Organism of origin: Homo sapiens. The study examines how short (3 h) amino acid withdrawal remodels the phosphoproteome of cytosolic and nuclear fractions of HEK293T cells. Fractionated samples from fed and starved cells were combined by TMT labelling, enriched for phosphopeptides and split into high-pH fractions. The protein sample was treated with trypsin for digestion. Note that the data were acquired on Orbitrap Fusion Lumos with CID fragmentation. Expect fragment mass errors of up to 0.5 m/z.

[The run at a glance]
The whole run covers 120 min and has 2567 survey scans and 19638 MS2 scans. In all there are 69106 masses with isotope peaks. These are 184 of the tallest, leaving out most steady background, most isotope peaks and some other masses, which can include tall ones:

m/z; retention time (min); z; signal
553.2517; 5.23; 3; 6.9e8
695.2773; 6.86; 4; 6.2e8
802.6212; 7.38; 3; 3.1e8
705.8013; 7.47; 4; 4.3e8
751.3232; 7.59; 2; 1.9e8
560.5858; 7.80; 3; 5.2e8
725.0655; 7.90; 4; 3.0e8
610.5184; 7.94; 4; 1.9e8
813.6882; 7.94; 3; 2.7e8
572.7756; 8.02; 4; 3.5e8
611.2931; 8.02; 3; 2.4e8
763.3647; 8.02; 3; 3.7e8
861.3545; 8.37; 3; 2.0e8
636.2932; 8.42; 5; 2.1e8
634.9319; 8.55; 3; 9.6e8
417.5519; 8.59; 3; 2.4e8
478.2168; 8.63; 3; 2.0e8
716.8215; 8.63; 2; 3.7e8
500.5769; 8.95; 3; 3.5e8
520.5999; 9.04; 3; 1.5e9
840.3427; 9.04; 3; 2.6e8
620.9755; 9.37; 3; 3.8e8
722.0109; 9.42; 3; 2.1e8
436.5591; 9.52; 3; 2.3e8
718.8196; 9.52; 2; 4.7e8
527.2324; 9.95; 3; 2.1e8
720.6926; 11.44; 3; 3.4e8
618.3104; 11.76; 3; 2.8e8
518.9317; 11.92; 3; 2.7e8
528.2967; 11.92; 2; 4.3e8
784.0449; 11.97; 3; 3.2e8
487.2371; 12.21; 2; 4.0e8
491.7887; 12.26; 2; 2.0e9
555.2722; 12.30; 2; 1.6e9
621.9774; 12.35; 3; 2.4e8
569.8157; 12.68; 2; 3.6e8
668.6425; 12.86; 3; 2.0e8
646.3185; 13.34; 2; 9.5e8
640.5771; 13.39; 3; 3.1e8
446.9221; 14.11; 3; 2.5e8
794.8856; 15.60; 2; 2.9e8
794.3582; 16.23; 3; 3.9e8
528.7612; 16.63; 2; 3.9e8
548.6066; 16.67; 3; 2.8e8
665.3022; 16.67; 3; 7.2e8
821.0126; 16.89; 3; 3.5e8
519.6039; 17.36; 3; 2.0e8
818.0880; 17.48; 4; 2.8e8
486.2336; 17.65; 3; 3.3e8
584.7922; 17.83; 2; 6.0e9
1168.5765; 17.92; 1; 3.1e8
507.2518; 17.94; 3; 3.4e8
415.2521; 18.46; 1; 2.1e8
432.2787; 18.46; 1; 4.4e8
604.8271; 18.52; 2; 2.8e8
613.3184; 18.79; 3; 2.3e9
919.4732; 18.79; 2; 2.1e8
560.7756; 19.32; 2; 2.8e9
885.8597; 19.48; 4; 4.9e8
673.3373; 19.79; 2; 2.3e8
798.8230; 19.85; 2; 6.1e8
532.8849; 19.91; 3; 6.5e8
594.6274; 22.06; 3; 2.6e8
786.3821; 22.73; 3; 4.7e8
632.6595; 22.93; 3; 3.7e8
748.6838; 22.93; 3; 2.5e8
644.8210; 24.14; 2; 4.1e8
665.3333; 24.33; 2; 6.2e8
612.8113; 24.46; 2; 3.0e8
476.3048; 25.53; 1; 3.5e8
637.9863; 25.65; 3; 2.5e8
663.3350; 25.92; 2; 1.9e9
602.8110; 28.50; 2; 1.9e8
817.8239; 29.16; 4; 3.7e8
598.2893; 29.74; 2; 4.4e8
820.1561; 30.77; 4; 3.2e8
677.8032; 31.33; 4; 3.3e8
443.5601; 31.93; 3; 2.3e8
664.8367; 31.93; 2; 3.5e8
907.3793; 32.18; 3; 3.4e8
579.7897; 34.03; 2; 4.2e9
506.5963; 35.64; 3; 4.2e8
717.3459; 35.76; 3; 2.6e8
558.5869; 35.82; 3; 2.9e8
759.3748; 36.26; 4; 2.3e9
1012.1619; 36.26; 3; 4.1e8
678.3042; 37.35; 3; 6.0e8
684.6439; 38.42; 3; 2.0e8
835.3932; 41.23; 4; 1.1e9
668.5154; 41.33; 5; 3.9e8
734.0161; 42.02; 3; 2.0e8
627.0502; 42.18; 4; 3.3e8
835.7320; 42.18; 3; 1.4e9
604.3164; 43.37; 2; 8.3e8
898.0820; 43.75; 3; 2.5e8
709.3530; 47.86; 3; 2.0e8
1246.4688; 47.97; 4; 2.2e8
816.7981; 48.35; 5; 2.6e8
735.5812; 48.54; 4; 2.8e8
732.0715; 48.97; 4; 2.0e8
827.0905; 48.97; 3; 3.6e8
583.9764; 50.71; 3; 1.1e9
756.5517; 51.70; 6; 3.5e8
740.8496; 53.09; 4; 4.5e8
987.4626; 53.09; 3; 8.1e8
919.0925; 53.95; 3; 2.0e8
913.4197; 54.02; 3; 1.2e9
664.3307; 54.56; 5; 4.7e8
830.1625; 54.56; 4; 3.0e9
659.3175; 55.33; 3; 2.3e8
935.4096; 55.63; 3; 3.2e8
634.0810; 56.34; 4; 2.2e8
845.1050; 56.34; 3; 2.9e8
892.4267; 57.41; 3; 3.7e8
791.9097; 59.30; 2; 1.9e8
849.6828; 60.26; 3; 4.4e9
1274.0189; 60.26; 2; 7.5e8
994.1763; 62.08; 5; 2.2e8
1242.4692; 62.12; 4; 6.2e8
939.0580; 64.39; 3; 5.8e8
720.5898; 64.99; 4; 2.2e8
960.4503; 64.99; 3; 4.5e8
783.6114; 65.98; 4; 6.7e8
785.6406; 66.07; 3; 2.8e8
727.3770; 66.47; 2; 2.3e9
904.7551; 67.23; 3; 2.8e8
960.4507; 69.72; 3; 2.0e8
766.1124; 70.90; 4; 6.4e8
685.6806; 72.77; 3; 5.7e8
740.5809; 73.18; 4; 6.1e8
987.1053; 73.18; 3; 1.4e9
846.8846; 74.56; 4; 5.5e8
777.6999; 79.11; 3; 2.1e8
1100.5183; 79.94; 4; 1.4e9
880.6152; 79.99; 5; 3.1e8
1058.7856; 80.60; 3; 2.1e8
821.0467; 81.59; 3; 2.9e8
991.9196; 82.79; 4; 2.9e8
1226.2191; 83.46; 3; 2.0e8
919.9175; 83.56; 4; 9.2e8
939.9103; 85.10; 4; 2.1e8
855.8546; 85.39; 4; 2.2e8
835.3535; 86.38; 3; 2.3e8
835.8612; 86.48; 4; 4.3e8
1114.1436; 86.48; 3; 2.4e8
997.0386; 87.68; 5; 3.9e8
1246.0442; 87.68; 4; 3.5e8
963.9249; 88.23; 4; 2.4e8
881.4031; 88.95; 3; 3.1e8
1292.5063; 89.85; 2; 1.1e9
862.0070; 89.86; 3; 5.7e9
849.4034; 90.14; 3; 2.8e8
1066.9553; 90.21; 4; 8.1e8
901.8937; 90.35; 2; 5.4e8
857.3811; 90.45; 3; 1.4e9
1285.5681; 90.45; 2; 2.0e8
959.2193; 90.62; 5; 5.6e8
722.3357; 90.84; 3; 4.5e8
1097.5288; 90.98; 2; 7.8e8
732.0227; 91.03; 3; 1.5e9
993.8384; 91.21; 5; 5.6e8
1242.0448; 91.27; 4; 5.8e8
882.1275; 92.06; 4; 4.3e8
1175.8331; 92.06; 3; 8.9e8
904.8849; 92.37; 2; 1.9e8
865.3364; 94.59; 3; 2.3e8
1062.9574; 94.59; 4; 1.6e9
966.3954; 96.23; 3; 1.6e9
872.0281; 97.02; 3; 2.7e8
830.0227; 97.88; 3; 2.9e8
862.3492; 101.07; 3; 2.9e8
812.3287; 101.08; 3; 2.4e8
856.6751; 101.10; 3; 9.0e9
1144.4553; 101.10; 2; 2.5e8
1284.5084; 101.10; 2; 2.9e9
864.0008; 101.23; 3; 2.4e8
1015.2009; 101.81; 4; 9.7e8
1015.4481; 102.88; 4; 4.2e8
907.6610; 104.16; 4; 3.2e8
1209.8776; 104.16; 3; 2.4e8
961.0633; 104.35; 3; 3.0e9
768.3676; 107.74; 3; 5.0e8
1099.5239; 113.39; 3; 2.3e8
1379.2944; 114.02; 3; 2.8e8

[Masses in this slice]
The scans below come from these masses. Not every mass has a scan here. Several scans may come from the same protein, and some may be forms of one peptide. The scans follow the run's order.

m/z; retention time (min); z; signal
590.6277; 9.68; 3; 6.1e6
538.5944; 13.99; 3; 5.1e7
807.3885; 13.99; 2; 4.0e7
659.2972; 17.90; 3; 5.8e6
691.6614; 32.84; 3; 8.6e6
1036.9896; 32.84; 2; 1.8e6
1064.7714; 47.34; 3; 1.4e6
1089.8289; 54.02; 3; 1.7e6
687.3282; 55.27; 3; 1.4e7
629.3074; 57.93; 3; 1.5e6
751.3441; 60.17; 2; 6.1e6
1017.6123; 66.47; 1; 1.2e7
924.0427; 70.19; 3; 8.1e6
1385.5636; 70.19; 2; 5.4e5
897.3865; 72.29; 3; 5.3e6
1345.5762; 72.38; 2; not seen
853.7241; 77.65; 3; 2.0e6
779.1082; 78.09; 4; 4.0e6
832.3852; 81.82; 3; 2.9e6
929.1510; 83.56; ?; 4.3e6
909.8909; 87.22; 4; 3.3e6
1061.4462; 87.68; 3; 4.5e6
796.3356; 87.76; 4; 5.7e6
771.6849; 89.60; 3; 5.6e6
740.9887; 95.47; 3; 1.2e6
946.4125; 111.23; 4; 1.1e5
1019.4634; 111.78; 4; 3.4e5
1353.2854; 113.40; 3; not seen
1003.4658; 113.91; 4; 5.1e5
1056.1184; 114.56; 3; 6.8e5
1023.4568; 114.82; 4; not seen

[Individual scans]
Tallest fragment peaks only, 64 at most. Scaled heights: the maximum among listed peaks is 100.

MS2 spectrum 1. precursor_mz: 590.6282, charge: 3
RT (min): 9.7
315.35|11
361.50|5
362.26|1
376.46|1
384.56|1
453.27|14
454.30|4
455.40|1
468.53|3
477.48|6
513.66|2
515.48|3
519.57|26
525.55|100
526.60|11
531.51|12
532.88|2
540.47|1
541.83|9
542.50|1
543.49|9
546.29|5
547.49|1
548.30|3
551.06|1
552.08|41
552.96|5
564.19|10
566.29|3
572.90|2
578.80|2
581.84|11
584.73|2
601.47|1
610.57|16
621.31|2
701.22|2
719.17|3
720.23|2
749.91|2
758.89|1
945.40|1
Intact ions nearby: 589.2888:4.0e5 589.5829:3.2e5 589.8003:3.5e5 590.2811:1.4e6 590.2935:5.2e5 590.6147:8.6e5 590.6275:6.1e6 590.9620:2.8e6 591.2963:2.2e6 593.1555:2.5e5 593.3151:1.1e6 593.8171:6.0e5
Peak labels:
315.35 y3(2+) +PK(tmt)R
610.57 y9(2+)
719.17 b5
515.48 y2-17
477.48 y7-98(2+)
453.27 b3-98
454.30 b3-98 iso1
Hits: {"(tmt)-GPS(ph)PAPASS(ph)PK(tmt)R": 0.80, "(tmt)-GPS(ph)PAPAS(ph)SPK(tmt)R": 0.15}
Source protein: Splicing factor, arginine/serine-rich 19 (SCAF1, Q9H7N4)

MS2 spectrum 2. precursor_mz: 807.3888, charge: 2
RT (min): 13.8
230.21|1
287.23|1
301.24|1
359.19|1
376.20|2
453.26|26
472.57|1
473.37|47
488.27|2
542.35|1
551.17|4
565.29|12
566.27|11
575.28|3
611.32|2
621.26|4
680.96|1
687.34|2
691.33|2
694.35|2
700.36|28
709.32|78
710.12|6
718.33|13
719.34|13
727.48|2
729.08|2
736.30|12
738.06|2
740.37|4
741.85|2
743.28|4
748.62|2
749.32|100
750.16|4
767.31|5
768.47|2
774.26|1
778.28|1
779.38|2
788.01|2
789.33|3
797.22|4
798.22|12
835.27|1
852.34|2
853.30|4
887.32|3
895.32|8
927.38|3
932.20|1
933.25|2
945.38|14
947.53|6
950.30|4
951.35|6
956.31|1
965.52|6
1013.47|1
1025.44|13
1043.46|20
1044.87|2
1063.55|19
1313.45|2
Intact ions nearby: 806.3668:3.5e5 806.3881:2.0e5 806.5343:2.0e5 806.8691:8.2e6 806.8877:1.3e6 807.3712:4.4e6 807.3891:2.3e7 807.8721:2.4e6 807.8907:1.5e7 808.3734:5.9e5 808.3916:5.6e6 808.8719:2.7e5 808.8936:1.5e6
Peak labels:
376.20 y1 +K(tmt)
473.37 y2 +P
727.48 y4 +SS(ph)
895.32 y6 +PA
1063.55 y8 +PA
551.17 b3 +(tmt)-GPS(ph)
719.34 b5 +PA
887.32 b7 +PA
542.35 y3-98
709.32 y4-18
700.36 y5-98
965.52 y8-98
453.26 b3-98
621.26 b5-98
718.33 b6-98
789.33 b7-98
1043.46 b9-98
Hits: {"(tmt)-GPS(ph)PAPASS(ph)PK(tmt)": 0.90, "(tmt)-GPS(ph)PAPAS(ph)SPK(tmt)": 0.10}
Source protein: Splicing factor, arginine/serine-rich 19 (SCAF1, Q9H7N4)

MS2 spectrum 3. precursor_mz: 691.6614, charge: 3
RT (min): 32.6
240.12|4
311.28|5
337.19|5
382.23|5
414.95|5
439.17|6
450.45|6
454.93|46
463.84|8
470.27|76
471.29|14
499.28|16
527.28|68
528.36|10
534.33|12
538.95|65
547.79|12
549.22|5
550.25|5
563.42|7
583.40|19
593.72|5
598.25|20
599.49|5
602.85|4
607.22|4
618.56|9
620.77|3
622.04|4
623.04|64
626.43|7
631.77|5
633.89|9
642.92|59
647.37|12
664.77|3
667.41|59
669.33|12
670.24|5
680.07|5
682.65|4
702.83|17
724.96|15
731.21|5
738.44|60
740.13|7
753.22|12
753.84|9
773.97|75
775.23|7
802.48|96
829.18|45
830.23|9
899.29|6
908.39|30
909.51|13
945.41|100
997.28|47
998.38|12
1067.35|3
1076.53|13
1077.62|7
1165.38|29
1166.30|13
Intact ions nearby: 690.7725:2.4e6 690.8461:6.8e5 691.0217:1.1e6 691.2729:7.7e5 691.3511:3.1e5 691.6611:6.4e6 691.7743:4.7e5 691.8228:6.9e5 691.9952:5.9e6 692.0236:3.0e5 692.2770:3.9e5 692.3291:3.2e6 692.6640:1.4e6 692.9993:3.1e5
Peak labels:
470.27 y4
527.28 y5 +G
598.25 y6 +A
669.33 y7 +A
908.39 y10 +PAA
454.93 y10(2+)
1076.53 y12 +PA
538.95 y12(2+)
623.04 y14(2+) +PA
829.18 b5
463.84 b6(2+) +P
997.28 b7 +A
547.79 b8(2+) +P
1165.38 b9 +A
583.40 b9(2+)
631.77 b10(2+) +P
667.41 b11(2+) +A
702.83 b12(2+) +A
738.44 b13(2+) +A
773.97 b14(2+) +A
802.48 b15(2+) +G
740.13 b4-18
731.21 b5-98
1067.35 b9-98
534.33 b9-98(2+)
618.56 b11-98(2+)
724.96 b14-98(2+)
753.22 b15-98(2+)
471.29 y4 iso1
528.36 y5 iso1
670.24 y7 iso1
830.23 b5 iso1
909.51 y10 iso1
998.38 b7 iso1
1077.62 y12 iso1
1166.30 b9 iso1
Hits: {"(tmt)-S(ph)PS(ph)PAPAPAPAAAAGPPTR": 0.99}
Source protein: Splicing factor, arginine/serine-rich 19 (SCAF1, Q9H7N4)

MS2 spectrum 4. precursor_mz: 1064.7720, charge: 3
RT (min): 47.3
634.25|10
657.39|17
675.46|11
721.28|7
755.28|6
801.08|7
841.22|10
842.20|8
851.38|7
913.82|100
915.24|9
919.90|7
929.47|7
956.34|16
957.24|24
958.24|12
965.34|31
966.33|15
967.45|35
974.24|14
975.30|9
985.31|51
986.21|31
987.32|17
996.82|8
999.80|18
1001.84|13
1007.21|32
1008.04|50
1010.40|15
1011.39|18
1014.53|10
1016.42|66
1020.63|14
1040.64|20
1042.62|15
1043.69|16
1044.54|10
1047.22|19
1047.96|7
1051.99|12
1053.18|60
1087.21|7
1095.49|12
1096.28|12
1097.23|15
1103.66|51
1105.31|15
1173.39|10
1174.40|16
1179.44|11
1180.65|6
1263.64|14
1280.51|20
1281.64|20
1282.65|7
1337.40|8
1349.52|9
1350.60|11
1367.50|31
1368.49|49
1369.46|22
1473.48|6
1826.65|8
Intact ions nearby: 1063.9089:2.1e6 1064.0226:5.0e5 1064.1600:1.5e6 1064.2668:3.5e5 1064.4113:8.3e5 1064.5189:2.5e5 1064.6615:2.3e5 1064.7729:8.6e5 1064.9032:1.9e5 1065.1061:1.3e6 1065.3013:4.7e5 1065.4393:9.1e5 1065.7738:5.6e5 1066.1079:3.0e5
Peak labels:
634.25 y6
801.08 y7 +S(ph)
985.31 y9 +PS
1173.39 y11 +TS
913.82 y17(2+)
957.24 y18(2+) +S
1007.21 y19(2+) +T
721.28 b5
965.34 b7 +ED
1179.44 b9 +VD
1280.51 b10 +T
1367.50 b11 +S
1010.40 b17(2+)
1016.42 y20-98(2+)
1349.52 b11-18
919.90 b16-18(2+)
1051.99 b18-18(2+)
1095.49 b19-18(2+)
966.33 b7 iso1
986.21 y9 iso1
1281.64 b10 iso1
Hits: {"(tmt)-SGSMEEDVDTSPGGDYYTSPSS(ph)PTSSSR": 0.75}
Source protein: Nuclear factor 1 C-type (NFIC, P08651), if the peptide is right

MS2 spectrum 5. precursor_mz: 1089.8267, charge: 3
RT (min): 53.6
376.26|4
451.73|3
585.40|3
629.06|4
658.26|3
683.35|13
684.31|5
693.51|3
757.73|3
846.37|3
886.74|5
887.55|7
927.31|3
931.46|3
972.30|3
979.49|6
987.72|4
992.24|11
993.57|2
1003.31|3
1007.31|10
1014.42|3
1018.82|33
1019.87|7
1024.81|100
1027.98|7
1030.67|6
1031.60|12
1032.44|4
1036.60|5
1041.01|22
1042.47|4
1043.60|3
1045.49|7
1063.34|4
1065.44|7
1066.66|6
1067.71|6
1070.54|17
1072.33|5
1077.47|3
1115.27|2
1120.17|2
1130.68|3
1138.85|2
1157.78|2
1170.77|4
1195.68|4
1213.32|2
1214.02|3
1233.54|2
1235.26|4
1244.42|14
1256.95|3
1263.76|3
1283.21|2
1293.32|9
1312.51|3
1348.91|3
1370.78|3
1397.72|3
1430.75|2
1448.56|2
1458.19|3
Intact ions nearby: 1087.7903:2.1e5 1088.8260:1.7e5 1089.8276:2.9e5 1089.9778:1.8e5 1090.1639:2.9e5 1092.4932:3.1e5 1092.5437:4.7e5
Peak labels:
376.26 y1 +K(tmt)
683.35 y4 +PPI
1027.98 y13(2+)
1233.54 y16(2+) +ES(ph)D
658.26 b4
931.46 b7 +SGE
1293.32 b18(2+)
1018.82 y13-18(2+)
1036.60 y14-98(2+)
1120.17 y15-98(2+)
1041.01 b16-18(2+)
1244.42 b18-98(2+)
1070.54 a8
684.31 y4 iso1
Hits: {"(tmt)-NSVQSGES(ph)DS(ph)DEEEESK(tmt)EPPIK(tmt)": 0.90}
Source protein: E3 ubiquitin-protein ligase MYCBP2 (MYCBP2, O75592)

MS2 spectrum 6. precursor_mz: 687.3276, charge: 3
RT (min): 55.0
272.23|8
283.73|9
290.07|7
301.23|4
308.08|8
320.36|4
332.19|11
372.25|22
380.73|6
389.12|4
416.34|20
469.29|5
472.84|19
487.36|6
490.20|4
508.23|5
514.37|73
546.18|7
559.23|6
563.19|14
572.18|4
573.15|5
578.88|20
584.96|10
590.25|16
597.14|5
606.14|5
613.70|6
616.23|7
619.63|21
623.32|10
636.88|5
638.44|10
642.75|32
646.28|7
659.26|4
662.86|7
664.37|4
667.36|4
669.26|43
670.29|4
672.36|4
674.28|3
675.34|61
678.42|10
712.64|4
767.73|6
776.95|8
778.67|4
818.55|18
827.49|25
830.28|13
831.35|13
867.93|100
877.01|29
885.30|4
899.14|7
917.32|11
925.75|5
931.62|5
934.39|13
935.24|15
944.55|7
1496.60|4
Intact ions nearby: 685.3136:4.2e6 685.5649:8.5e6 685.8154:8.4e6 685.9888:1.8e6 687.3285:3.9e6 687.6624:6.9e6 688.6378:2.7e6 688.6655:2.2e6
Peak labels:
308.08 y3 +DSS
508.23 y5 +TV
935.24 y9
301.23 b1 +(tmt)-A
372.25 b2 +A
469.29 b3 +P
283.73 b4(2+) +P
332.19 b5(2+) +P
831.35 b7 +PA
416.34 b7(2+)
944.55 b8 +L
472.84 b8(2+)
669.26 b11(2+) +T(ph)PD
776.95 b13(2+) +SQ
827.49 b14(2+) +T
877.01 b15(2+) +V
934.39 b16(2+) +D
290.07 y3-18
389.12 y4-18
490.20 y5-18
917.32 y9-18
514.37 b9-98(2+)
767.73 b13-18(2+)
818.55 b14-18(2+)
867.93 b15-18(2+)
885.30 b16-98(2+)
563.19 b9(2+) or b10-98(2+)
Hits: {"(tmt)-AAPPPPALT(ph)PDSQTVDSS": 0.90}
Source protein: Splicing factor, arginine/serine-rich 19 (SCAF1, Q9H7N4)

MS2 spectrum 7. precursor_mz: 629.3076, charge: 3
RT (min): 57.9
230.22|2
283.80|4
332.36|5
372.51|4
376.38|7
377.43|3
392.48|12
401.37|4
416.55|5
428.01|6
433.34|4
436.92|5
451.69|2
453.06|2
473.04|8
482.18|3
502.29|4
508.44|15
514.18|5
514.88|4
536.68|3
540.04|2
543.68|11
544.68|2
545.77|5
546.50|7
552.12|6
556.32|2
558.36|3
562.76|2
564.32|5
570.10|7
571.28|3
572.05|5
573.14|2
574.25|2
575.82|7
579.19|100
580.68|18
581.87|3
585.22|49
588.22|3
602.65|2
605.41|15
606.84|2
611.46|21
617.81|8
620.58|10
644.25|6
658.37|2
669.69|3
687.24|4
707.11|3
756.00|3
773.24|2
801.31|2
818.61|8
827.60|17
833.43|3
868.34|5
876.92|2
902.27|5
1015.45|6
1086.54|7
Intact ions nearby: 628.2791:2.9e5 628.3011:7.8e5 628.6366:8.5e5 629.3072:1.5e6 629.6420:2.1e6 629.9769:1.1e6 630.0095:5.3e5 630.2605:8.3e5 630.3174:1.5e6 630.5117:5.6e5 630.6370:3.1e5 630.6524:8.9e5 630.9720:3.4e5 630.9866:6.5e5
Peak labels:
827.60 b14(2+)
585.22 b15(3+) +V
620.58 b11-98(2+)
818.61 b14-18(2+)
Hits: {"(tmt)-AAPPPPALT(ph)PDSQTVD": 0.55}
Source protein: Splicing factor, arginine/serine-rich 19 (SCAF1, Q9H7N4), if the peptide is right

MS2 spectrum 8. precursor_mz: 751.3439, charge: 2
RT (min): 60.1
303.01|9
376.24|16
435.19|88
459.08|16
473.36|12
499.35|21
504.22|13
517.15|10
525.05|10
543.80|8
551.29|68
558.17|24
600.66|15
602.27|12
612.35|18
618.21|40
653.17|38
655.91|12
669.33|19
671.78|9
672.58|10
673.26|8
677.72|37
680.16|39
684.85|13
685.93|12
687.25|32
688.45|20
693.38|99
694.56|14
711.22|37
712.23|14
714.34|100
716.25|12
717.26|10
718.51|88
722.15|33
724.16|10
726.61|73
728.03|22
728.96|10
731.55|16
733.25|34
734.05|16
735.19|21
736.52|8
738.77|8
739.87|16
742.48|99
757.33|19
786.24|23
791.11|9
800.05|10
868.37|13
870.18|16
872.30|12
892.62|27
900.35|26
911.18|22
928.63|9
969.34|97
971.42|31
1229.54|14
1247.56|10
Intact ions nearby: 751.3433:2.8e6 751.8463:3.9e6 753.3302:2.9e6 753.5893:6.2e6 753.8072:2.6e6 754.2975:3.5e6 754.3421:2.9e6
Peak labels:
435.19 y3 +PYR
602.27 y4 +S(ph)
716.25 y5 +N
872.30 y6 +R
543.80 y8(2+) +TI
303.01 b2 +(ac)-ME
517.15 b4 +IT
786.24 b6 +IR
900.35 b7 +N
504.22 y4-98
618.21 y5-98
551.29 y9-98(2+)
612.35 b5-18
969.34 b8-98
1229.54 b10-98
742.48 precursor-18(2+)
Hits: {"(ac)-MEITIRNS(ph)PYR": 0.98}
Source protein: Cyclin-dependent kinase 11A (CDK11A, Q9UQ88) (or a close relative)

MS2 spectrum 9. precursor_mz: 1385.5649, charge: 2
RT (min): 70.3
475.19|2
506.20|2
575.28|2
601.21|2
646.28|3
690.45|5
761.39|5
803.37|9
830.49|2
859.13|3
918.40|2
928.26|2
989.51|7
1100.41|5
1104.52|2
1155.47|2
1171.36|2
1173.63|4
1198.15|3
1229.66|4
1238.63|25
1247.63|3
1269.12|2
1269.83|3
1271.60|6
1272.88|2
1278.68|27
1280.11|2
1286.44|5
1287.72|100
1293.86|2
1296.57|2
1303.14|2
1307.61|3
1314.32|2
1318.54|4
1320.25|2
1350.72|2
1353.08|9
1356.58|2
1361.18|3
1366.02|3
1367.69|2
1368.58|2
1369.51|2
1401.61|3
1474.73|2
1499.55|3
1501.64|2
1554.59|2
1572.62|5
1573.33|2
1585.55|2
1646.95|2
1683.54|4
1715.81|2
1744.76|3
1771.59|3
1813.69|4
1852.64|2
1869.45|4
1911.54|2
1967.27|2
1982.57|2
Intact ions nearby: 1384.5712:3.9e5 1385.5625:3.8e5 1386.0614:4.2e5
Peak labels:
690.45 y5
803.37 y6 +L
918.40 y7 +D
989.51 y8 +A
1104.52 y9 +D
1271.60 y10 +S(ph)
1501.64 y12 +DD
1572.62 y13 +A
1744.76 y15 +GD
1911.54 y16 +S(ph)
506.20 b2 +(tmt)-YL
859.13 b5 +S(ph)AD
1499.55 b11
1173.63 y10-98
1369.51 y11-17
1474.73 y13-98
1813.69 y16-98
575.28 b3-98
646.28 b4-98
761.39 b5-98
928.26 b6-98
1100.41 b8-98
1171.36 b9-98
1286.44 b10-98
1401.61 b11-98
1683.54 b13-98
1869.45 b15-98
1982.57 b16-98
1356.58 a10
Hits: {"(tmt)-YLS(ph)ADS(ph)GDADDS(ph)DADLGSAVK(tmt)": 0.98}
Source protein: Transcription termination factor 1 (TTF1, Q15361)

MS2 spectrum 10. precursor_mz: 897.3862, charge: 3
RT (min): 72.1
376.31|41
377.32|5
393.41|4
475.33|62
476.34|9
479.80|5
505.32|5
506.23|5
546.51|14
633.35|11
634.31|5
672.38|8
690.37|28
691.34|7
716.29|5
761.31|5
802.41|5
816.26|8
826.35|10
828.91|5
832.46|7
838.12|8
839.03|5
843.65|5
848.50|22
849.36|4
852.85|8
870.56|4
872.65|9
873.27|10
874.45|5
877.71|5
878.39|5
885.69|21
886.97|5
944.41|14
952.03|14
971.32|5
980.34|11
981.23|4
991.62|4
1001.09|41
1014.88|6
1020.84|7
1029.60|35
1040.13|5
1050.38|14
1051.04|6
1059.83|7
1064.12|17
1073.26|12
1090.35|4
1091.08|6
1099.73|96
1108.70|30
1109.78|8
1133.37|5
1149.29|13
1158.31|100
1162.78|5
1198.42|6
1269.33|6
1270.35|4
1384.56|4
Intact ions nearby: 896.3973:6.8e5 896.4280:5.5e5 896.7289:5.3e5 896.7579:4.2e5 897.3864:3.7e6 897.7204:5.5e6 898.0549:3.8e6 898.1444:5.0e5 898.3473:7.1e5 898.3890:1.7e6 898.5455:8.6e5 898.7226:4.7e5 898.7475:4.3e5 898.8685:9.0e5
Peak labels:
376.31 y1 +K(tmt)
475.33 y2 +V
546.51 y3 +A
633.35 y4 +S
690.37 y5 +G
506.23 b2 +(tmt)-YL
1198.42 b8
1269.33 b9 +A
1384.56 b10 +D
886.97 b14(2+)
944.41 b15(2+) +D
1001.09 b16(2+) +L
1029.60 b17(2+) +G
1073.26 b18(2+) +S
1108.70 b19(2+) +A
1158.31 b20(2+) +V
672.38 y5-18
761.31 b5-98
802.41 b13-98(2+)
952.03 b16-98(2+)
980.34 b17-98(2+)
1064.12 b18-18(2+)
1099.73 b19-18(2+)
1149.29 y20(2+) or b20-18(2+)
377.32 y1 iso1
476.34 y2 iso1
634.31 y4 iso1
691.34 y5 iso1
1270.35 b9 iso1
Hits: {"(tmt)-YLS(ph)ADS(ph)GDADDSDADLGSAVK(tmt)": 0.55, "(tmt)-YLS(ph)ADSGDADDS(ph)DADLGSAVK(tmt)": 0.25, "(tmt)-YLSADS(ph)GDADDS(ph)DADLGSAVK(tmt)": 0.10}
Source protein: Transcription termination factor 1 (TTF1, Q15361)

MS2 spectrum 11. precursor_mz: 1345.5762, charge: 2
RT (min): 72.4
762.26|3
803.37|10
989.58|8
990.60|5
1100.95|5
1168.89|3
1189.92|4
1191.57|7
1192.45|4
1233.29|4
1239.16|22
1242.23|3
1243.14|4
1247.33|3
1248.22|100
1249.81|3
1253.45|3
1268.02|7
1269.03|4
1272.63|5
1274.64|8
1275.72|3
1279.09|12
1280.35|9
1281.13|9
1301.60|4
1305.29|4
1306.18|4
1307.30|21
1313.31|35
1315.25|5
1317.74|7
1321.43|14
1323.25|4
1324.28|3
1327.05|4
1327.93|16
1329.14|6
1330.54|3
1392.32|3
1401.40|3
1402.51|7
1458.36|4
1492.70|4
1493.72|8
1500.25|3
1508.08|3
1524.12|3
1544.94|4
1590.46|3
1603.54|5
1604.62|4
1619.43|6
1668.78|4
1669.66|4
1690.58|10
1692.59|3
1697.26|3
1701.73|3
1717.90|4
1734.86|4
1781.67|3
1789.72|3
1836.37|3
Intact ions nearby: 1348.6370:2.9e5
Against scan 9, the neutral mass is about 79.98 Da lighter. Recurring here: that scan's y6 and y8. Moved by the same mass: that scan's y10 to 1191.57, y13 to 1492.70.
Peak labels:
803.37 y6
989.58 y8 +AD
1191.57 y10 +SD
1492.70 y13 +ADD
1401.40 b11-98
1603.54 b13-98
1789.72 b15-98
990.60 y8 iso1
1192.45 y10 iso1
1604.62 b13-98 iso1
Hits: {"(tmt)-YLS(ph)ADS(ph)GDADDSDADLGSAVK(tmt)": 0.80}
Source protein: Transcription termination factor 1 (TTF1, Q15361), if the peptide is right

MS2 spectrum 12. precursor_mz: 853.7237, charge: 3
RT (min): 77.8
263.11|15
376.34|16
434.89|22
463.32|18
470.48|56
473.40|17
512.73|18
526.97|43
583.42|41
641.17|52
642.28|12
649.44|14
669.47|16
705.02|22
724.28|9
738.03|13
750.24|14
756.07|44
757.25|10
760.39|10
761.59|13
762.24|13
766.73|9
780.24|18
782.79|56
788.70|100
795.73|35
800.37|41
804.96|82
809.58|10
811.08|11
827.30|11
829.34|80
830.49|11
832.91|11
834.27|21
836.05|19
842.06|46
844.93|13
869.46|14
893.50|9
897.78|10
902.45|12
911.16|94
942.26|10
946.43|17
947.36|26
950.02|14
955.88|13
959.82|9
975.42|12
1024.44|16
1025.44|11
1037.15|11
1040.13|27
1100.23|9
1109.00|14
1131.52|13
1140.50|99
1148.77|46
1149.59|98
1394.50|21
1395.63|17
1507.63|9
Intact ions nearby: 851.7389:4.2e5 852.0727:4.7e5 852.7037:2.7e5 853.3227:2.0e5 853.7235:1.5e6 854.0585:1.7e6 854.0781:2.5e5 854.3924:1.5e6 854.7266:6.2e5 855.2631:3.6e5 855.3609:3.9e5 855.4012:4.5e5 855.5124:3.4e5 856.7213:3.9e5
Peak labels:
263.11 y2 +PF
1394.50 y12
1507.63 y13 +L
434.89 b5(2+)
470.48 b6(2+) +A
526.97 b7(2+) +L
705.02 b10(2+) +LDQ
762.24 b11(2+) +N
869.46 b13(2+) +SQ
724.28 y7-98
911.16 b14-98(2+)
1100.23 b18-98(2+)
583.42 a3 or b8(2+)
641.17 y6 or b9(2+)
959.82 b14(2+) or b15-98(2+)
1148.77 b19-98(2+) or b18(2+)
1395.63 y12 iso1
Hits: {"(tmt)-HEDEQALLDQNSQT(ph)PPPSPF": 0.95}
Source protein: E3 ubiquitin-protein ligase MYCBP2 (MYCBP2, O75592)

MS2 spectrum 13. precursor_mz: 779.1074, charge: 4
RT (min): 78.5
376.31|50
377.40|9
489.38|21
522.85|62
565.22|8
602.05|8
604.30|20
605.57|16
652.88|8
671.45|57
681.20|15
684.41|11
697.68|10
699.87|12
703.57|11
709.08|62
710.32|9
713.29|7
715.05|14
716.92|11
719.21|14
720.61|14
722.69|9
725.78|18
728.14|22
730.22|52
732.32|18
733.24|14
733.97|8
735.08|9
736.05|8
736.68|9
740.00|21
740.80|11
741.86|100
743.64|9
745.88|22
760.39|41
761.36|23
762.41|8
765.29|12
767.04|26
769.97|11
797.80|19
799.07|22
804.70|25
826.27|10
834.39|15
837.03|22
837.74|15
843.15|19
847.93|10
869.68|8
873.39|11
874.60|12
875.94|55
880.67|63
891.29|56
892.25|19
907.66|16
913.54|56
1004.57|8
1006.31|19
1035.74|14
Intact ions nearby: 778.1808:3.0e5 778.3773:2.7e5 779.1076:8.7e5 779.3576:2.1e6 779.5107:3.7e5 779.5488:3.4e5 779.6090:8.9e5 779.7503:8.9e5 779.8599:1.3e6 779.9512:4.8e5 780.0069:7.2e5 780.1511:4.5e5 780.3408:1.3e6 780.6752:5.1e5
Peak labels:
376.31 y1 +K(tmt)
489.38 y2 +L
604.30 y3 +D
719.21 y4 +D
834.39 y5 +D
891.29 y6 +G
1004.57 y7 +L
760.39 y11(2+)
1035.74 y17(2+)
522.85 b6(2+)
684.41 b9(2+) +PPE
713.29 b10(2+) +G
797.80 b12(2+) +GL
826.27 b13(2+) +G
875.94 b21(3+)
913.54 b22(3+) +L
671.45 b16-98(3+)
709.08 b17-98(3+)
377.40 y1 iso1
892.25 y6 iso1
Hits: {"(tmt)-RGT(ph)S(ph)PRPPEGGLGYS(ph)QLGDDDLK(tmt)": 0.85, "(tmt)-RGT(ph)S(ph)PRPPEGGLGY(ph)SQLGDDDLK(tmt)": 0.05}
Source protein: Cyclin-dependent kinase 11A (CDK11A, Q9UQ88) (or a close relative)

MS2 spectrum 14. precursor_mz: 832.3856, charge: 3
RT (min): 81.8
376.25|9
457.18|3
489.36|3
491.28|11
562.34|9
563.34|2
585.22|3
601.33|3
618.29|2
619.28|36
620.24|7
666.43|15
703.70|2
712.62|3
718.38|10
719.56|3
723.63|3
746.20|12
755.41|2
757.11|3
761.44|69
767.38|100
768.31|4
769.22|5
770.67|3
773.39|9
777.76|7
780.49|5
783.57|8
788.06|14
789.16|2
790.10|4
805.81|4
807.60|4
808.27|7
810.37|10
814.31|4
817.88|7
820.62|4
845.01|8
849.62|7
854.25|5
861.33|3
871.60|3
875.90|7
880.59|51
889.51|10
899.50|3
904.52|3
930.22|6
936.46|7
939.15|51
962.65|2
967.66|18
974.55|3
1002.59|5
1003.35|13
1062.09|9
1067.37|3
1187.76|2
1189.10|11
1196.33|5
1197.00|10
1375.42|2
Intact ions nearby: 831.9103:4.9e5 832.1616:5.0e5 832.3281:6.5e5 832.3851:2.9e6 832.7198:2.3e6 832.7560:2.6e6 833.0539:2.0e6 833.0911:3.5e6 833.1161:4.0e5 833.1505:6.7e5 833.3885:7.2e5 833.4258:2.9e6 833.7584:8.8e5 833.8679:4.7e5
Peak labels:
376.25 y1 +K(tmt)
491.28 y2 +D
562.34 y3 +A
619.28 y4 +G
718.38 y5 +V
1002.59 b6
746.20 b10(2+)
810.37 b11(2+) +E
889.51 b13(2+) +SA
939.15 b14(2+) +V
967.66 b15(2+) +G
601.33 y4-18
904.52 b6-98
761.44 b11-98(2+)
845.01 b12-18(2+)
880.59 b13-18(2+)
1003.35 b16(2+) or y16-18(2+)
563.34 y3 iso1
620.24 y4 iso1
719.56 y5 iso1
Hits: {"(tmt)-LES(ph)LYSDEEDESAVGADK(tmt)": 0.55, "(tmt)-LESLYS(ph)DEEDESAVGADK(tmt)": 0.25, "(tmt)-LESLY(ph)SDEEDESAVGADK(tmt)": 0.05}
Source protein: Solute carrier family 12 member 4 (SLC12A4, Q9UP95)

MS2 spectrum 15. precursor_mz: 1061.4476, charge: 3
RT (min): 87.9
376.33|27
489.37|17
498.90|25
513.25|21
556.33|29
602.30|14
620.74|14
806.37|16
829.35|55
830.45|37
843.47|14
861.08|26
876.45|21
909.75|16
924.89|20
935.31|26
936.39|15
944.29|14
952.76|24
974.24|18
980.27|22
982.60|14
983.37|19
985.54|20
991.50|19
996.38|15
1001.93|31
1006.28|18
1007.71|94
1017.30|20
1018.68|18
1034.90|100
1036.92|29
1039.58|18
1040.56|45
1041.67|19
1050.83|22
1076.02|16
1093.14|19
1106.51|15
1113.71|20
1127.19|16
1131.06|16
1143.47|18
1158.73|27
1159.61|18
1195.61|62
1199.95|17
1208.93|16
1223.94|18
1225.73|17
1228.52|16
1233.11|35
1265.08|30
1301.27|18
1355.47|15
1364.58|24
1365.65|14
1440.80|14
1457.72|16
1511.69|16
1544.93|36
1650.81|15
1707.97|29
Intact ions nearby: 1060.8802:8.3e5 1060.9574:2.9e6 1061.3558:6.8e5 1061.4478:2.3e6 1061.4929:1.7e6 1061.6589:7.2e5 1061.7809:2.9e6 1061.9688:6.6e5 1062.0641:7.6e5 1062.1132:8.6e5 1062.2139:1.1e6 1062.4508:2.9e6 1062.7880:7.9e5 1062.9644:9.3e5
Peak labels:
376.33 y1 +K(tmt)
513.25 y2 +H
909.75 y13(2+)
985.54 y24(3+)
556.33 b5
806.37 b7 +LH
935.31 b8 +E
1006.28 b9 +A
1364.58 b13
1511.69 b14 +F
1131.06 b21(2+)
1195.61 b22(2+) +E
996.38 y7-98
498.90 y7-98(2+)
861.08 y13-98(2+)
1265.08 y21-98(2+)
1355.47 y10-98 or b25-98(2+)
936.39 b8 iso1
1365.65 b13 iso1
Hits: {"(ac)-ADVLDLHEAGGEDFAM(ox)DEDGDES(ph)IHK(tmt)": 0.99}
Source protein: RNA-binding protein 8A (RBM8A, Q9Y5S9)

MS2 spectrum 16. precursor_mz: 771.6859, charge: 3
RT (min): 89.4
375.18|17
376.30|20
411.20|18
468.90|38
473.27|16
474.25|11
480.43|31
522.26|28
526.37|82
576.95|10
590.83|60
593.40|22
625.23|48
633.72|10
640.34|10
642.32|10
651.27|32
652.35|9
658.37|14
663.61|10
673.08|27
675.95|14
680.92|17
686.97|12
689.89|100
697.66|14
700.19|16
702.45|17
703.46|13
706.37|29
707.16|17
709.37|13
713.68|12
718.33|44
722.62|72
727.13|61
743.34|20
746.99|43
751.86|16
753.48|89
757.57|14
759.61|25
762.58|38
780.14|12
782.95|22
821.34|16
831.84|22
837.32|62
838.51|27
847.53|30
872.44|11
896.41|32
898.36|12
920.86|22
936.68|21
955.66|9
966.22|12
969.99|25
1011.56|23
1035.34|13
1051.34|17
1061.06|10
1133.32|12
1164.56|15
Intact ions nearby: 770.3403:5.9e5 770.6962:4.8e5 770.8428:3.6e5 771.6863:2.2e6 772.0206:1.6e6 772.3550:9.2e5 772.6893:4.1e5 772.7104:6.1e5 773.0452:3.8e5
Peak labels:
375.18 y3 +TVR
522.26 y4 +F
651.27 y5 +E
837.32 y7 +GE
1133.32 y9 +S(ph)E
746.99 y12(2+) +DDE
593.40 b3 +(tmt)-IHL
706.37 b4 +L
411.20 b5(2+) +D
468.90 b6(2+) +D
526.37 b7(2+) +D
590.83 b8(2+) +E
831.84 b12(2+)
896.41 b13(2+) +E
969.99 b14(2+) +F
640.34 y11-98(2+)
625.23 b9-98(2+)
718.33 b11-98(2+)
782.95 b12-98(2+)
847.53 b13-98(2+)
920.86 b14-98(2+)
1011.56 b15-18(2+)
1061.06 b16-18(2+)
652.35 y5 iso1
838.51 y7 iso1
Hits: {"(tmt)-IHLLDDDES(ph)EGEEFTVR": 0.99}
Source protein: Recombining binding protein suppressor of hairless (RBPJ, Q06330)

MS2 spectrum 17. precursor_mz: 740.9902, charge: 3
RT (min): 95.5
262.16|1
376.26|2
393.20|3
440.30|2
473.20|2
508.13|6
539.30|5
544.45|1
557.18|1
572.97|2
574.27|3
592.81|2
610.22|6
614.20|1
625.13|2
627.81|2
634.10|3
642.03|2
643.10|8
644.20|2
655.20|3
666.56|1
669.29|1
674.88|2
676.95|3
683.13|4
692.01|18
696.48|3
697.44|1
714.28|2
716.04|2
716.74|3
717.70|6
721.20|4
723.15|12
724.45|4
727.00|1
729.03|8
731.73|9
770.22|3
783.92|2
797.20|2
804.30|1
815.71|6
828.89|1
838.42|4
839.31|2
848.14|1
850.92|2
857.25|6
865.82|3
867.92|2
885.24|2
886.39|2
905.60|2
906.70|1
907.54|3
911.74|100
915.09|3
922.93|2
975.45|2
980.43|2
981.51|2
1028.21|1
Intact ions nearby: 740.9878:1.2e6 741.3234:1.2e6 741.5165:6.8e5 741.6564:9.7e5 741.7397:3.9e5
Peak labels:
393.20 y3 +MSR
508.13 y4 +D
655.20 y5 +F
770.22 y6 +D
885.24 y7 +D
692.01 y11(2+)
539.30 b3 +(tmt)-PLV
610.22 b4 +A
838.42 b6 +LD
783.92 b12(2+)
857.25 b13(2+) +F
980.43 b15(2+) +DM
592.81 y10-98(2+)
643.10 y11-98(2+)
865.82 b14-98(2+)
839.31 b6 iso1
886.39 y7 iso1
Hits: {"(tmt)-PLVALDTDS(ph)DDDFDMSR": 0.80, "(tmt)-PLVALDT(ph)DSDDDFDMSR": 0.15}
Source protein: Protein FAM219A (FAM219A, Q8IW50)

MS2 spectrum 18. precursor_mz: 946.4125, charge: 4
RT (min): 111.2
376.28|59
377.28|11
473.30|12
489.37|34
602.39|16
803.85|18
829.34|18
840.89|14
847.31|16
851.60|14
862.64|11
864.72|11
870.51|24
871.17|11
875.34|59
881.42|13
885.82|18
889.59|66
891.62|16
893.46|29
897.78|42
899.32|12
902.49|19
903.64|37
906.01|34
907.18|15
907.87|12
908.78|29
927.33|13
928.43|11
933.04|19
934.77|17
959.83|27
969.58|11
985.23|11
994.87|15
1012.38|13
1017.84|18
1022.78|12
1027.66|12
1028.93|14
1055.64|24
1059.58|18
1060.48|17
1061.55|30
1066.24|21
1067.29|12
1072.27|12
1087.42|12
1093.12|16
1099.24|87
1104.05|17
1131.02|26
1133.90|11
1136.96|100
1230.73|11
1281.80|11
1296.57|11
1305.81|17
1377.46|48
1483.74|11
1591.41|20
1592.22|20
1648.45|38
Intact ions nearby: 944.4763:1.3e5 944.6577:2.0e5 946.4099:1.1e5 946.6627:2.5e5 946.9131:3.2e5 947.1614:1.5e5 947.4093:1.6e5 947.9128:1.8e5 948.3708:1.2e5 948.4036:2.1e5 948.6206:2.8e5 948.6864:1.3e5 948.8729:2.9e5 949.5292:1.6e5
Peak labels:
376.28 y1 +K(tmt)
489.37 y2 +L
602.39 y3 +L
829.34 b12(2+)
959.83 b14(2+) +M(ox)I
994.87 b15(2+) +A
1059.58 b16(2+) +E
1591.41 b25(2+)
377.28 y1 iso1
Hits: {"(tmt)-HADNSS(ph)DTEM(ox)EDM(ox)IAEETLEEMDSELLK(tmt)": 0.35, "(tmt)-HADNSSDT(ph)EM(ox)EDM(ox)IAEETLEEMDSELLK(tmt)": 0.30, "(tmt)-HADNS(ph)SDTEM(ox)EDM(ox)IAEETLEEMDSELLK(tmt)": 0.20}
Source protein: Polyhomeotic-like protein 3 (PHC3, Q8NDX5)

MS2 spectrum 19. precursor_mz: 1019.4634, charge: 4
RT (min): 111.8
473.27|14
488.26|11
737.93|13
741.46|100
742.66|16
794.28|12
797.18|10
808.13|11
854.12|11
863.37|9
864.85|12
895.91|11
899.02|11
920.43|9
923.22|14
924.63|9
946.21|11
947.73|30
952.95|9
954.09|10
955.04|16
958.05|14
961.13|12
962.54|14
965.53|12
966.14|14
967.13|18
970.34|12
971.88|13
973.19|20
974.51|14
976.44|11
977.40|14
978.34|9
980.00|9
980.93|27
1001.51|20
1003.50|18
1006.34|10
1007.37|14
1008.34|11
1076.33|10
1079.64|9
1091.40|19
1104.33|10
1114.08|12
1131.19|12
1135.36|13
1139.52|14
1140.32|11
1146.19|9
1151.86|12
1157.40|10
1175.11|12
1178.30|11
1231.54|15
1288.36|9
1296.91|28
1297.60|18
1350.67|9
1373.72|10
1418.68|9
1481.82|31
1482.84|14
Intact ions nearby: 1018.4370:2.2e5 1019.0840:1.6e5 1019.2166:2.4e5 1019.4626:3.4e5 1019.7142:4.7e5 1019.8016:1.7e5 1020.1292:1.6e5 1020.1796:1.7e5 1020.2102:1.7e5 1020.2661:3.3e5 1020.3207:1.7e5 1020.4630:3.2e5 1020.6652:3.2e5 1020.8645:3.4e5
Peak labels:
488.26 y4
1481.82 y14
741.46 y14(2+)
962.54 y18(2+)
1139.52 y21(2+) +QEP
1006.34 b6
1135.36 b7 +E
1091.40 b18-98(2+)
1175.11 y22(2+) or b19-18(2+)
1296.91 b22-98(2+) or b21(2+)
1482.84 y14 iso1
Hits: {"(tmt)-ALS(ph)S(ph)EEEEEM(ox)GGAAQEPESLLPPSVLDQASVIAER via the M+1 peak": 0.60}
Source protein: Pleckstrin homology domain-containing family G member 3 (PLEKHG3, A1L390), if the peptide is right

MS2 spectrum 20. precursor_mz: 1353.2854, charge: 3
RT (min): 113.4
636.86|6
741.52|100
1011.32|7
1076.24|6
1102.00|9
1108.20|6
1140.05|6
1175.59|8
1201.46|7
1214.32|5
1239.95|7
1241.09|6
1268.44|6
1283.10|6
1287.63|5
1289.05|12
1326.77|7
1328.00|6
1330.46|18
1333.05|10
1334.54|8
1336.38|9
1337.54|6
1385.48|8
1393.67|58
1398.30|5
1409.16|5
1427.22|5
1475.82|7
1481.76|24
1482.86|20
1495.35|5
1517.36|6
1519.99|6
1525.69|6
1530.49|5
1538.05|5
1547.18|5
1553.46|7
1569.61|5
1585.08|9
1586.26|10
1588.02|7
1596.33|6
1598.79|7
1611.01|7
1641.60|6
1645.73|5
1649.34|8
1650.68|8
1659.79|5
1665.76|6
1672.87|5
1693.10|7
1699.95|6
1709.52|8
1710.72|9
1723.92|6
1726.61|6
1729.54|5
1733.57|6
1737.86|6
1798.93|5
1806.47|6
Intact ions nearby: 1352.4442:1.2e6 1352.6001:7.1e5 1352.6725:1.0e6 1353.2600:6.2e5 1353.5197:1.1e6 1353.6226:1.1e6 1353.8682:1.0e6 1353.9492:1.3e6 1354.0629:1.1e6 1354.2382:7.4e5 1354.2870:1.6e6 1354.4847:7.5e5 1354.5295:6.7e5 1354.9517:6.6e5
Peak labels:
1287.63 y12
1481.76 y14 +PP
741.52 y14(2+)
1011.32 y19(2+)
1175.59 y22(2+) +AQE
1333.05 y26(2+)
1393.67 b9
1289.05 b21(2+) or b22-98(2+)
1482.86 y14 iso1
Hits: {"(tmt)-ALS(ph)S(ph)EEEEEMGGAAQEPESLLPPSVLDQASVIAER": 0.40, "(tmt)-ALSS(ph)EEEEEMGGAAQEPES(ph)LLPPSVLDQASVIAER": 0.10, "(tmt)-ALS(ph)SEEEEEMGGAAQEPES(ph)LLPPSVLDQASVIAER": 0.10}
Source protein: Pleckstrin homology domain-containing family G member 3 (PLEKHG3, A1L390), if the peptide is right

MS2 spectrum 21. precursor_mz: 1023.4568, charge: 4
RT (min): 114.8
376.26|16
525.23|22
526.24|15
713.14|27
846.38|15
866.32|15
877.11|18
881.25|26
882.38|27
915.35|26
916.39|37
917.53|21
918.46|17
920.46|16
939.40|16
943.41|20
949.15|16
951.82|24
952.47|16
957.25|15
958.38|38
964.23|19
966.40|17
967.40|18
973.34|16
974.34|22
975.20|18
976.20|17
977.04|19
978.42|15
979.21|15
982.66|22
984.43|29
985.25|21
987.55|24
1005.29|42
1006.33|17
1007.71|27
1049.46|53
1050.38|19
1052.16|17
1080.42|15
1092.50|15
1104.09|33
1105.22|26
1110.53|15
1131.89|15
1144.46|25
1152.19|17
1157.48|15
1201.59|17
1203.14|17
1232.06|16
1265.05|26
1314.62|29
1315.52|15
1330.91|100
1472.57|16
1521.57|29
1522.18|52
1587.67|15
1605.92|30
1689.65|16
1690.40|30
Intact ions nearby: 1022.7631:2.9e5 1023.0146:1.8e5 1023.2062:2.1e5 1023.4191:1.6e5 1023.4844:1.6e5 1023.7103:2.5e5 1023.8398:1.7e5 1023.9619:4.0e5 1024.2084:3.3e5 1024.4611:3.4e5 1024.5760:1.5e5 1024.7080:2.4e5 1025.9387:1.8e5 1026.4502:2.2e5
Peak labels:
713.14 y7
881.25 y9 +PA
952.47 y10 +A
1049.46 y11 +P
525.23 y11(2+)
966.40 y20(2+)
846.38 b13(2+)
987.55 b15(2+) +S(ph)D
1080.42 b17(2+) +GE
1144.46 b19(2+) +GA
1314.62 b22(2+) +LQV
1521.57 b26(2+)
1605.92 b28(2+) +PA
1152.19 b20-98(2+)
1472.57 b26-98(2+)
1265.05 y25(2+) or b21(2+)
1689.65 b30(2+) or b31-98(2+)
1050.38 y11 iso1
Hits: {"(tmt)-APEGDDFLS(ph)LHAES(ph)DGEGALQVDLGEPAPAPPAADSR": 0.90}
Source protein: Splicing factor, arginine/serine-rich 19 (SCAF1, Q9H7N4)

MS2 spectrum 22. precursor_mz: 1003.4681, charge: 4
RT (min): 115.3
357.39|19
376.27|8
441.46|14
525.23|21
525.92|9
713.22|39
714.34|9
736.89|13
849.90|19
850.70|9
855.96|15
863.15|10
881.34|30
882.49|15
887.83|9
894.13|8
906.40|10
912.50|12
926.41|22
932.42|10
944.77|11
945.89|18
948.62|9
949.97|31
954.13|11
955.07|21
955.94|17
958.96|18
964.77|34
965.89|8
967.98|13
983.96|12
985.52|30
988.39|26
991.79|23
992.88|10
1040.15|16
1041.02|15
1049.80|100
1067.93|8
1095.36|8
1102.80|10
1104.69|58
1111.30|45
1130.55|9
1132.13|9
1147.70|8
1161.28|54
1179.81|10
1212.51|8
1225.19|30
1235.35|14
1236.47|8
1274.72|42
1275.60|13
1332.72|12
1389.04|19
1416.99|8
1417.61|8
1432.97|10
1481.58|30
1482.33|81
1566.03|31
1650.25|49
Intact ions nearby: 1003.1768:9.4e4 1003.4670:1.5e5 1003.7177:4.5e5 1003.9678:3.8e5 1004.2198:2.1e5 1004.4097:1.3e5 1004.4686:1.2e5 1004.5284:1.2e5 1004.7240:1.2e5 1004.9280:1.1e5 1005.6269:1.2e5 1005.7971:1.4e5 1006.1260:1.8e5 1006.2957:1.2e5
Against scan 21, the neutral mass is about 79.95 Da lighter. Shared peaks include that scan's y7, y9 and y11(2+). Shifted by that mass, divided by the ion's charge: that scan's b19(2+) to 1104.69, b26(2+) to 1481.58, b28(2+) to 1566.03.
Peak labels:
713.22 y7
357.39 y7(2+)
881.34 y9 +PA
441.46 y9(2+)
525.23 y11(2+) +PA
1235.35 y13 +GE
1104.69 b19(2+)
1225.19 b21(2+) +LQ
1389.04 b24(2+) +VDL
1481.58 b26(2+) +GE
1566.03 b28(2+) +PA
1095.36 b19-18(2+)
1432.97 b26-98(2+)
1161.28 b20(2+) or b9
1274.72 b22(2+) or b10
714.34 y7 iso1
882.49 y9 iso1
1236.47 y13 iso1
Hits: {"(tmt)-APEGDDFLSLHAES(ph)DGEGALQVDLGEPAPAPPAADSR": 0.85, "(tmt)-APEGDDFLS(ph)LHAESDGEGALQVDLGEPAPAPPAADSR": 0.05}
Source protein: Splicing factor, arginine/serine-rich 19 (SCAF1, Q9H7N4)

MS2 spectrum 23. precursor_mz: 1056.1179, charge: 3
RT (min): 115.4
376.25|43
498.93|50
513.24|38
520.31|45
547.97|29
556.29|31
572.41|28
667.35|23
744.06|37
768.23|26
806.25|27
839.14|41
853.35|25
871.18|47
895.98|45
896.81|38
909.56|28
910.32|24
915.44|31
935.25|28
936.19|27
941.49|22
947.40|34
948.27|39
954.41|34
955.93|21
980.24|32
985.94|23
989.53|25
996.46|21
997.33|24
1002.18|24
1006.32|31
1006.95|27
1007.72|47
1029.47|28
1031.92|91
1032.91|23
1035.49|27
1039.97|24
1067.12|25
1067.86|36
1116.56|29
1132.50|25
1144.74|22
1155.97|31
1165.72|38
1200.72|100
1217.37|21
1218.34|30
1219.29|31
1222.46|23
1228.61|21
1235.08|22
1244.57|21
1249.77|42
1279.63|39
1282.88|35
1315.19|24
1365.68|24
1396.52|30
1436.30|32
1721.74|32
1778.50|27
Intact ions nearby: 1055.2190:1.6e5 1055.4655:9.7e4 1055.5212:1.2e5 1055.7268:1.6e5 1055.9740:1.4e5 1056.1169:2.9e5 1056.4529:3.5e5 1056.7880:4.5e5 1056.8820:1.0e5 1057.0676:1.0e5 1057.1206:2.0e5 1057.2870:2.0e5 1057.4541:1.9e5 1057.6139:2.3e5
Compared with scan 15, the neutral mass is about 15.99 Da lighter. Recurring here: scan 15's b5, b7, b8, b9, y1 and y2. Moved by the same mass, divided by the ion's charge: scan 15's y24(3+) to 980.24.
Peak labels:
376.25 y1 +K(tmt)
513.24 y2 +H
547.97 y7(2+)
1116.56 y18(2+)
1249.77 y20(2+) +HE
871.18 y21(3+) +L
909.56 y22(3+) +D
980.24 y24(3+) +VL
556.29 b5
806.25 b7 +LH
935.25 b8 +E
1006.32 b9 +A
1396.52 b25(2+)
996.46 y7-98
498.93 y7-98(2+)
1031.92 y17-98(2+)
1200.72 y20-98(2+)
1222.46 b23-98(2+)
1035.49 a10
Hits: {"(ac)-ADVLDLHEAGGEDFAMDEDGDES(ph)IHK(tmt)": 0.90}
Source protein: RNA-binding protein 8A (RBM8A, Q9Y5S9)

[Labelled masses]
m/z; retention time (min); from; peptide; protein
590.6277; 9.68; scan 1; (tmt)-GPS(ph)PAPASS(ph)PK(tmt)R (site uncertain); SCAF1
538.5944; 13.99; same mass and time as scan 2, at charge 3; (tmt)-GPS(ph)PAPASS(ph)PK(tmt) (site uncertain); SCAF1
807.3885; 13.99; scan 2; (tmt)-GPS(ph)PAPASS(ph)PK(tmt) (site uncertain); SCAF1
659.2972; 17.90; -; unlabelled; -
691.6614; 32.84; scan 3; (tmt)-S(ph)PS(ph)PAPAPAPAAAAGPPTR; SCAF1
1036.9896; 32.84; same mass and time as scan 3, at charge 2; (tmt)-S(ph)PS(ph)PAPAPAPAAAAGPPTR; SCAF1
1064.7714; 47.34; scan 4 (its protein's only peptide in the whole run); (tmt)-SGSMEEDVDTSPGGDYYTSPSS(ph)PTSSSR (uncertain); NFIC, if the peptide is right (rests on one peptide)
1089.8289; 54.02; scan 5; (tmt)-NSVQSGES(ph)DS(ph)DEEEESK(tmt)EPPIK(tmt); MYCBP2
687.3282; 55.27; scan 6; (tmt)-AAPPPPALT(ph)PDSQTVDSS; SCAF1
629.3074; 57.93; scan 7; (tmt)-AAPPPPALT(ph)PDSQTVD (uncertain); SCAF1, if the peptide is right
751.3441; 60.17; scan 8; (ac)-MEITIRNS(ph)PYR; CDK11A (or a close relative)
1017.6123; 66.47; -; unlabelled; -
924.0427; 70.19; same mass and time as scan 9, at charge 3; (tmt)-YLS(ph)ADS(ph)GDADDS(ph)DADLGSAVK(tmt); TTF1
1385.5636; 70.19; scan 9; (tmt)-YLS(ph)ADS(ph)GDADDS(ph)DADLGSAVK(tmt); TTF1
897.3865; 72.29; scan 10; (tmt)-YLS(ph)ADS(ph)GDADDSDADLGSAVK(tmt) (site uncertain); TTF1
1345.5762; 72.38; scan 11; (tmt)-YLS(ph)ADS(ph)GDADDSDADLGSAVK(tmt) (uncertain); TTF1, if the peptide is right
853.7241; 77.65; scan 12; (tmt)-HEDEQALLDQNSQT(ph)PPPSPF; MYCBP2
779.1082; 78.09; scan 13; (tmt)-RGT(ph)S(ph)PRPPEGGLGYS(ph)QLGDDDLK(tmt) (site uncertain); CDK11A (or a close relative)
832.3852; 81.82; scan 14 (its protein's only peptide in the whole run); (tmt)-LES(ph)LYSDEEDESAVGADK(tmt) (site uncertain); SLC12A4 (rests on one peptide)
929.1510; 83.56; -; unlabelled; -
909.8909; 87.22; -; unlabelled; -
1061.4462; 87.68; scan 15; (ac)-ADVLDLHEAGGEDFAM(ox)DEDGDES(ph)IHK(tmt); RBM8A
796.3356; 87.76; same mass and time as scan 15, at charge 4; (ac)-ADVLDLHEAGGEDFAM(ox)DEDGDES(ph)IHK(tmt); RBM8A
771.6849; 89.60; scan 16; (tmt)-IHLLDDDES(ph)EGEEFTVR; RBPJ
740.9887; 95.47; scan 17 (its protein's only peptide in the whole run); (tmt)-PLVALDTDS(ph)DDDFDMSR (site uncertain); FAM219A (rests on one peptide)
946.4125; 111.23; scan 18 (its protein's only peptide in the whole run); (tmt)-HADNSS(ph)DTEM(ox)EDM(ox)IAEETLEEMDSELLK(tmt) (site uncertain); PHC3 (rests on one peptide)
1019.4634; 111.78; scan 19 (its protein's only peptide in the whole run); (tmt)-ALS(ph)S(ph)EEEEEM(ox)GGAAQEPESLLPPSVLDQASVIAER via the M+1 peak (uncertain); PLEKHG3, if the peptide is right (rests on one peptide)
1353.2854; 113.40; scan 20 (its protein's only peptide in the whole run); (tmt)-ALS(ph)S(ph)EEEEEMGGAAQEPESLLPPSVLDQASVIAER (only a guess); PLEKHG3, if the peptide is right (rests on one peptide)
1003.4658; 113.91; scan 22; (tmt)-APEGDDFLSLHAES(ph)DGEGALQVDLGEPAPAPPAADSR (site uncertain); SCAF1
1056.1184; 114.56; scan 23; (ac)-ADVLDLHEAGGEDFAMDEDGDES(ph)IHK(tmt); RBM8A
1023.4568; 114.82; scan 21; (tmt)-APEGDDFLS(ph)LHAES(ph)DGEGALQVDLGEPAPAPPAADSR; SCAF1

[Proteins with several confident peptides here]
- Scans 1, 2, 3, 6, 21 and 22: 5 peptides of Splicing factor, arginine/serine-rich 19 (SCAF1, Q9H7N4). These scans cover residues 440-476, 498-516, 717-728 and 981-998 of its 1312 residues. Scan 7 may belong here too.
- Scans 5 and 12: 2 peptides of E3 ubiquitin-protein ligase MYCBP2 (MYCBP2, O75592). These scans cover residues 174-195 and 2670-2689 of its 4678 residues.
- Scans 8 and 13: 2 peptides of Cyclin-dependent kinase 11A (CDK11A, Q9UQ88). These scans cover residues 58-68 and 737-759 of its 783 residues. Each could also come from a close relative.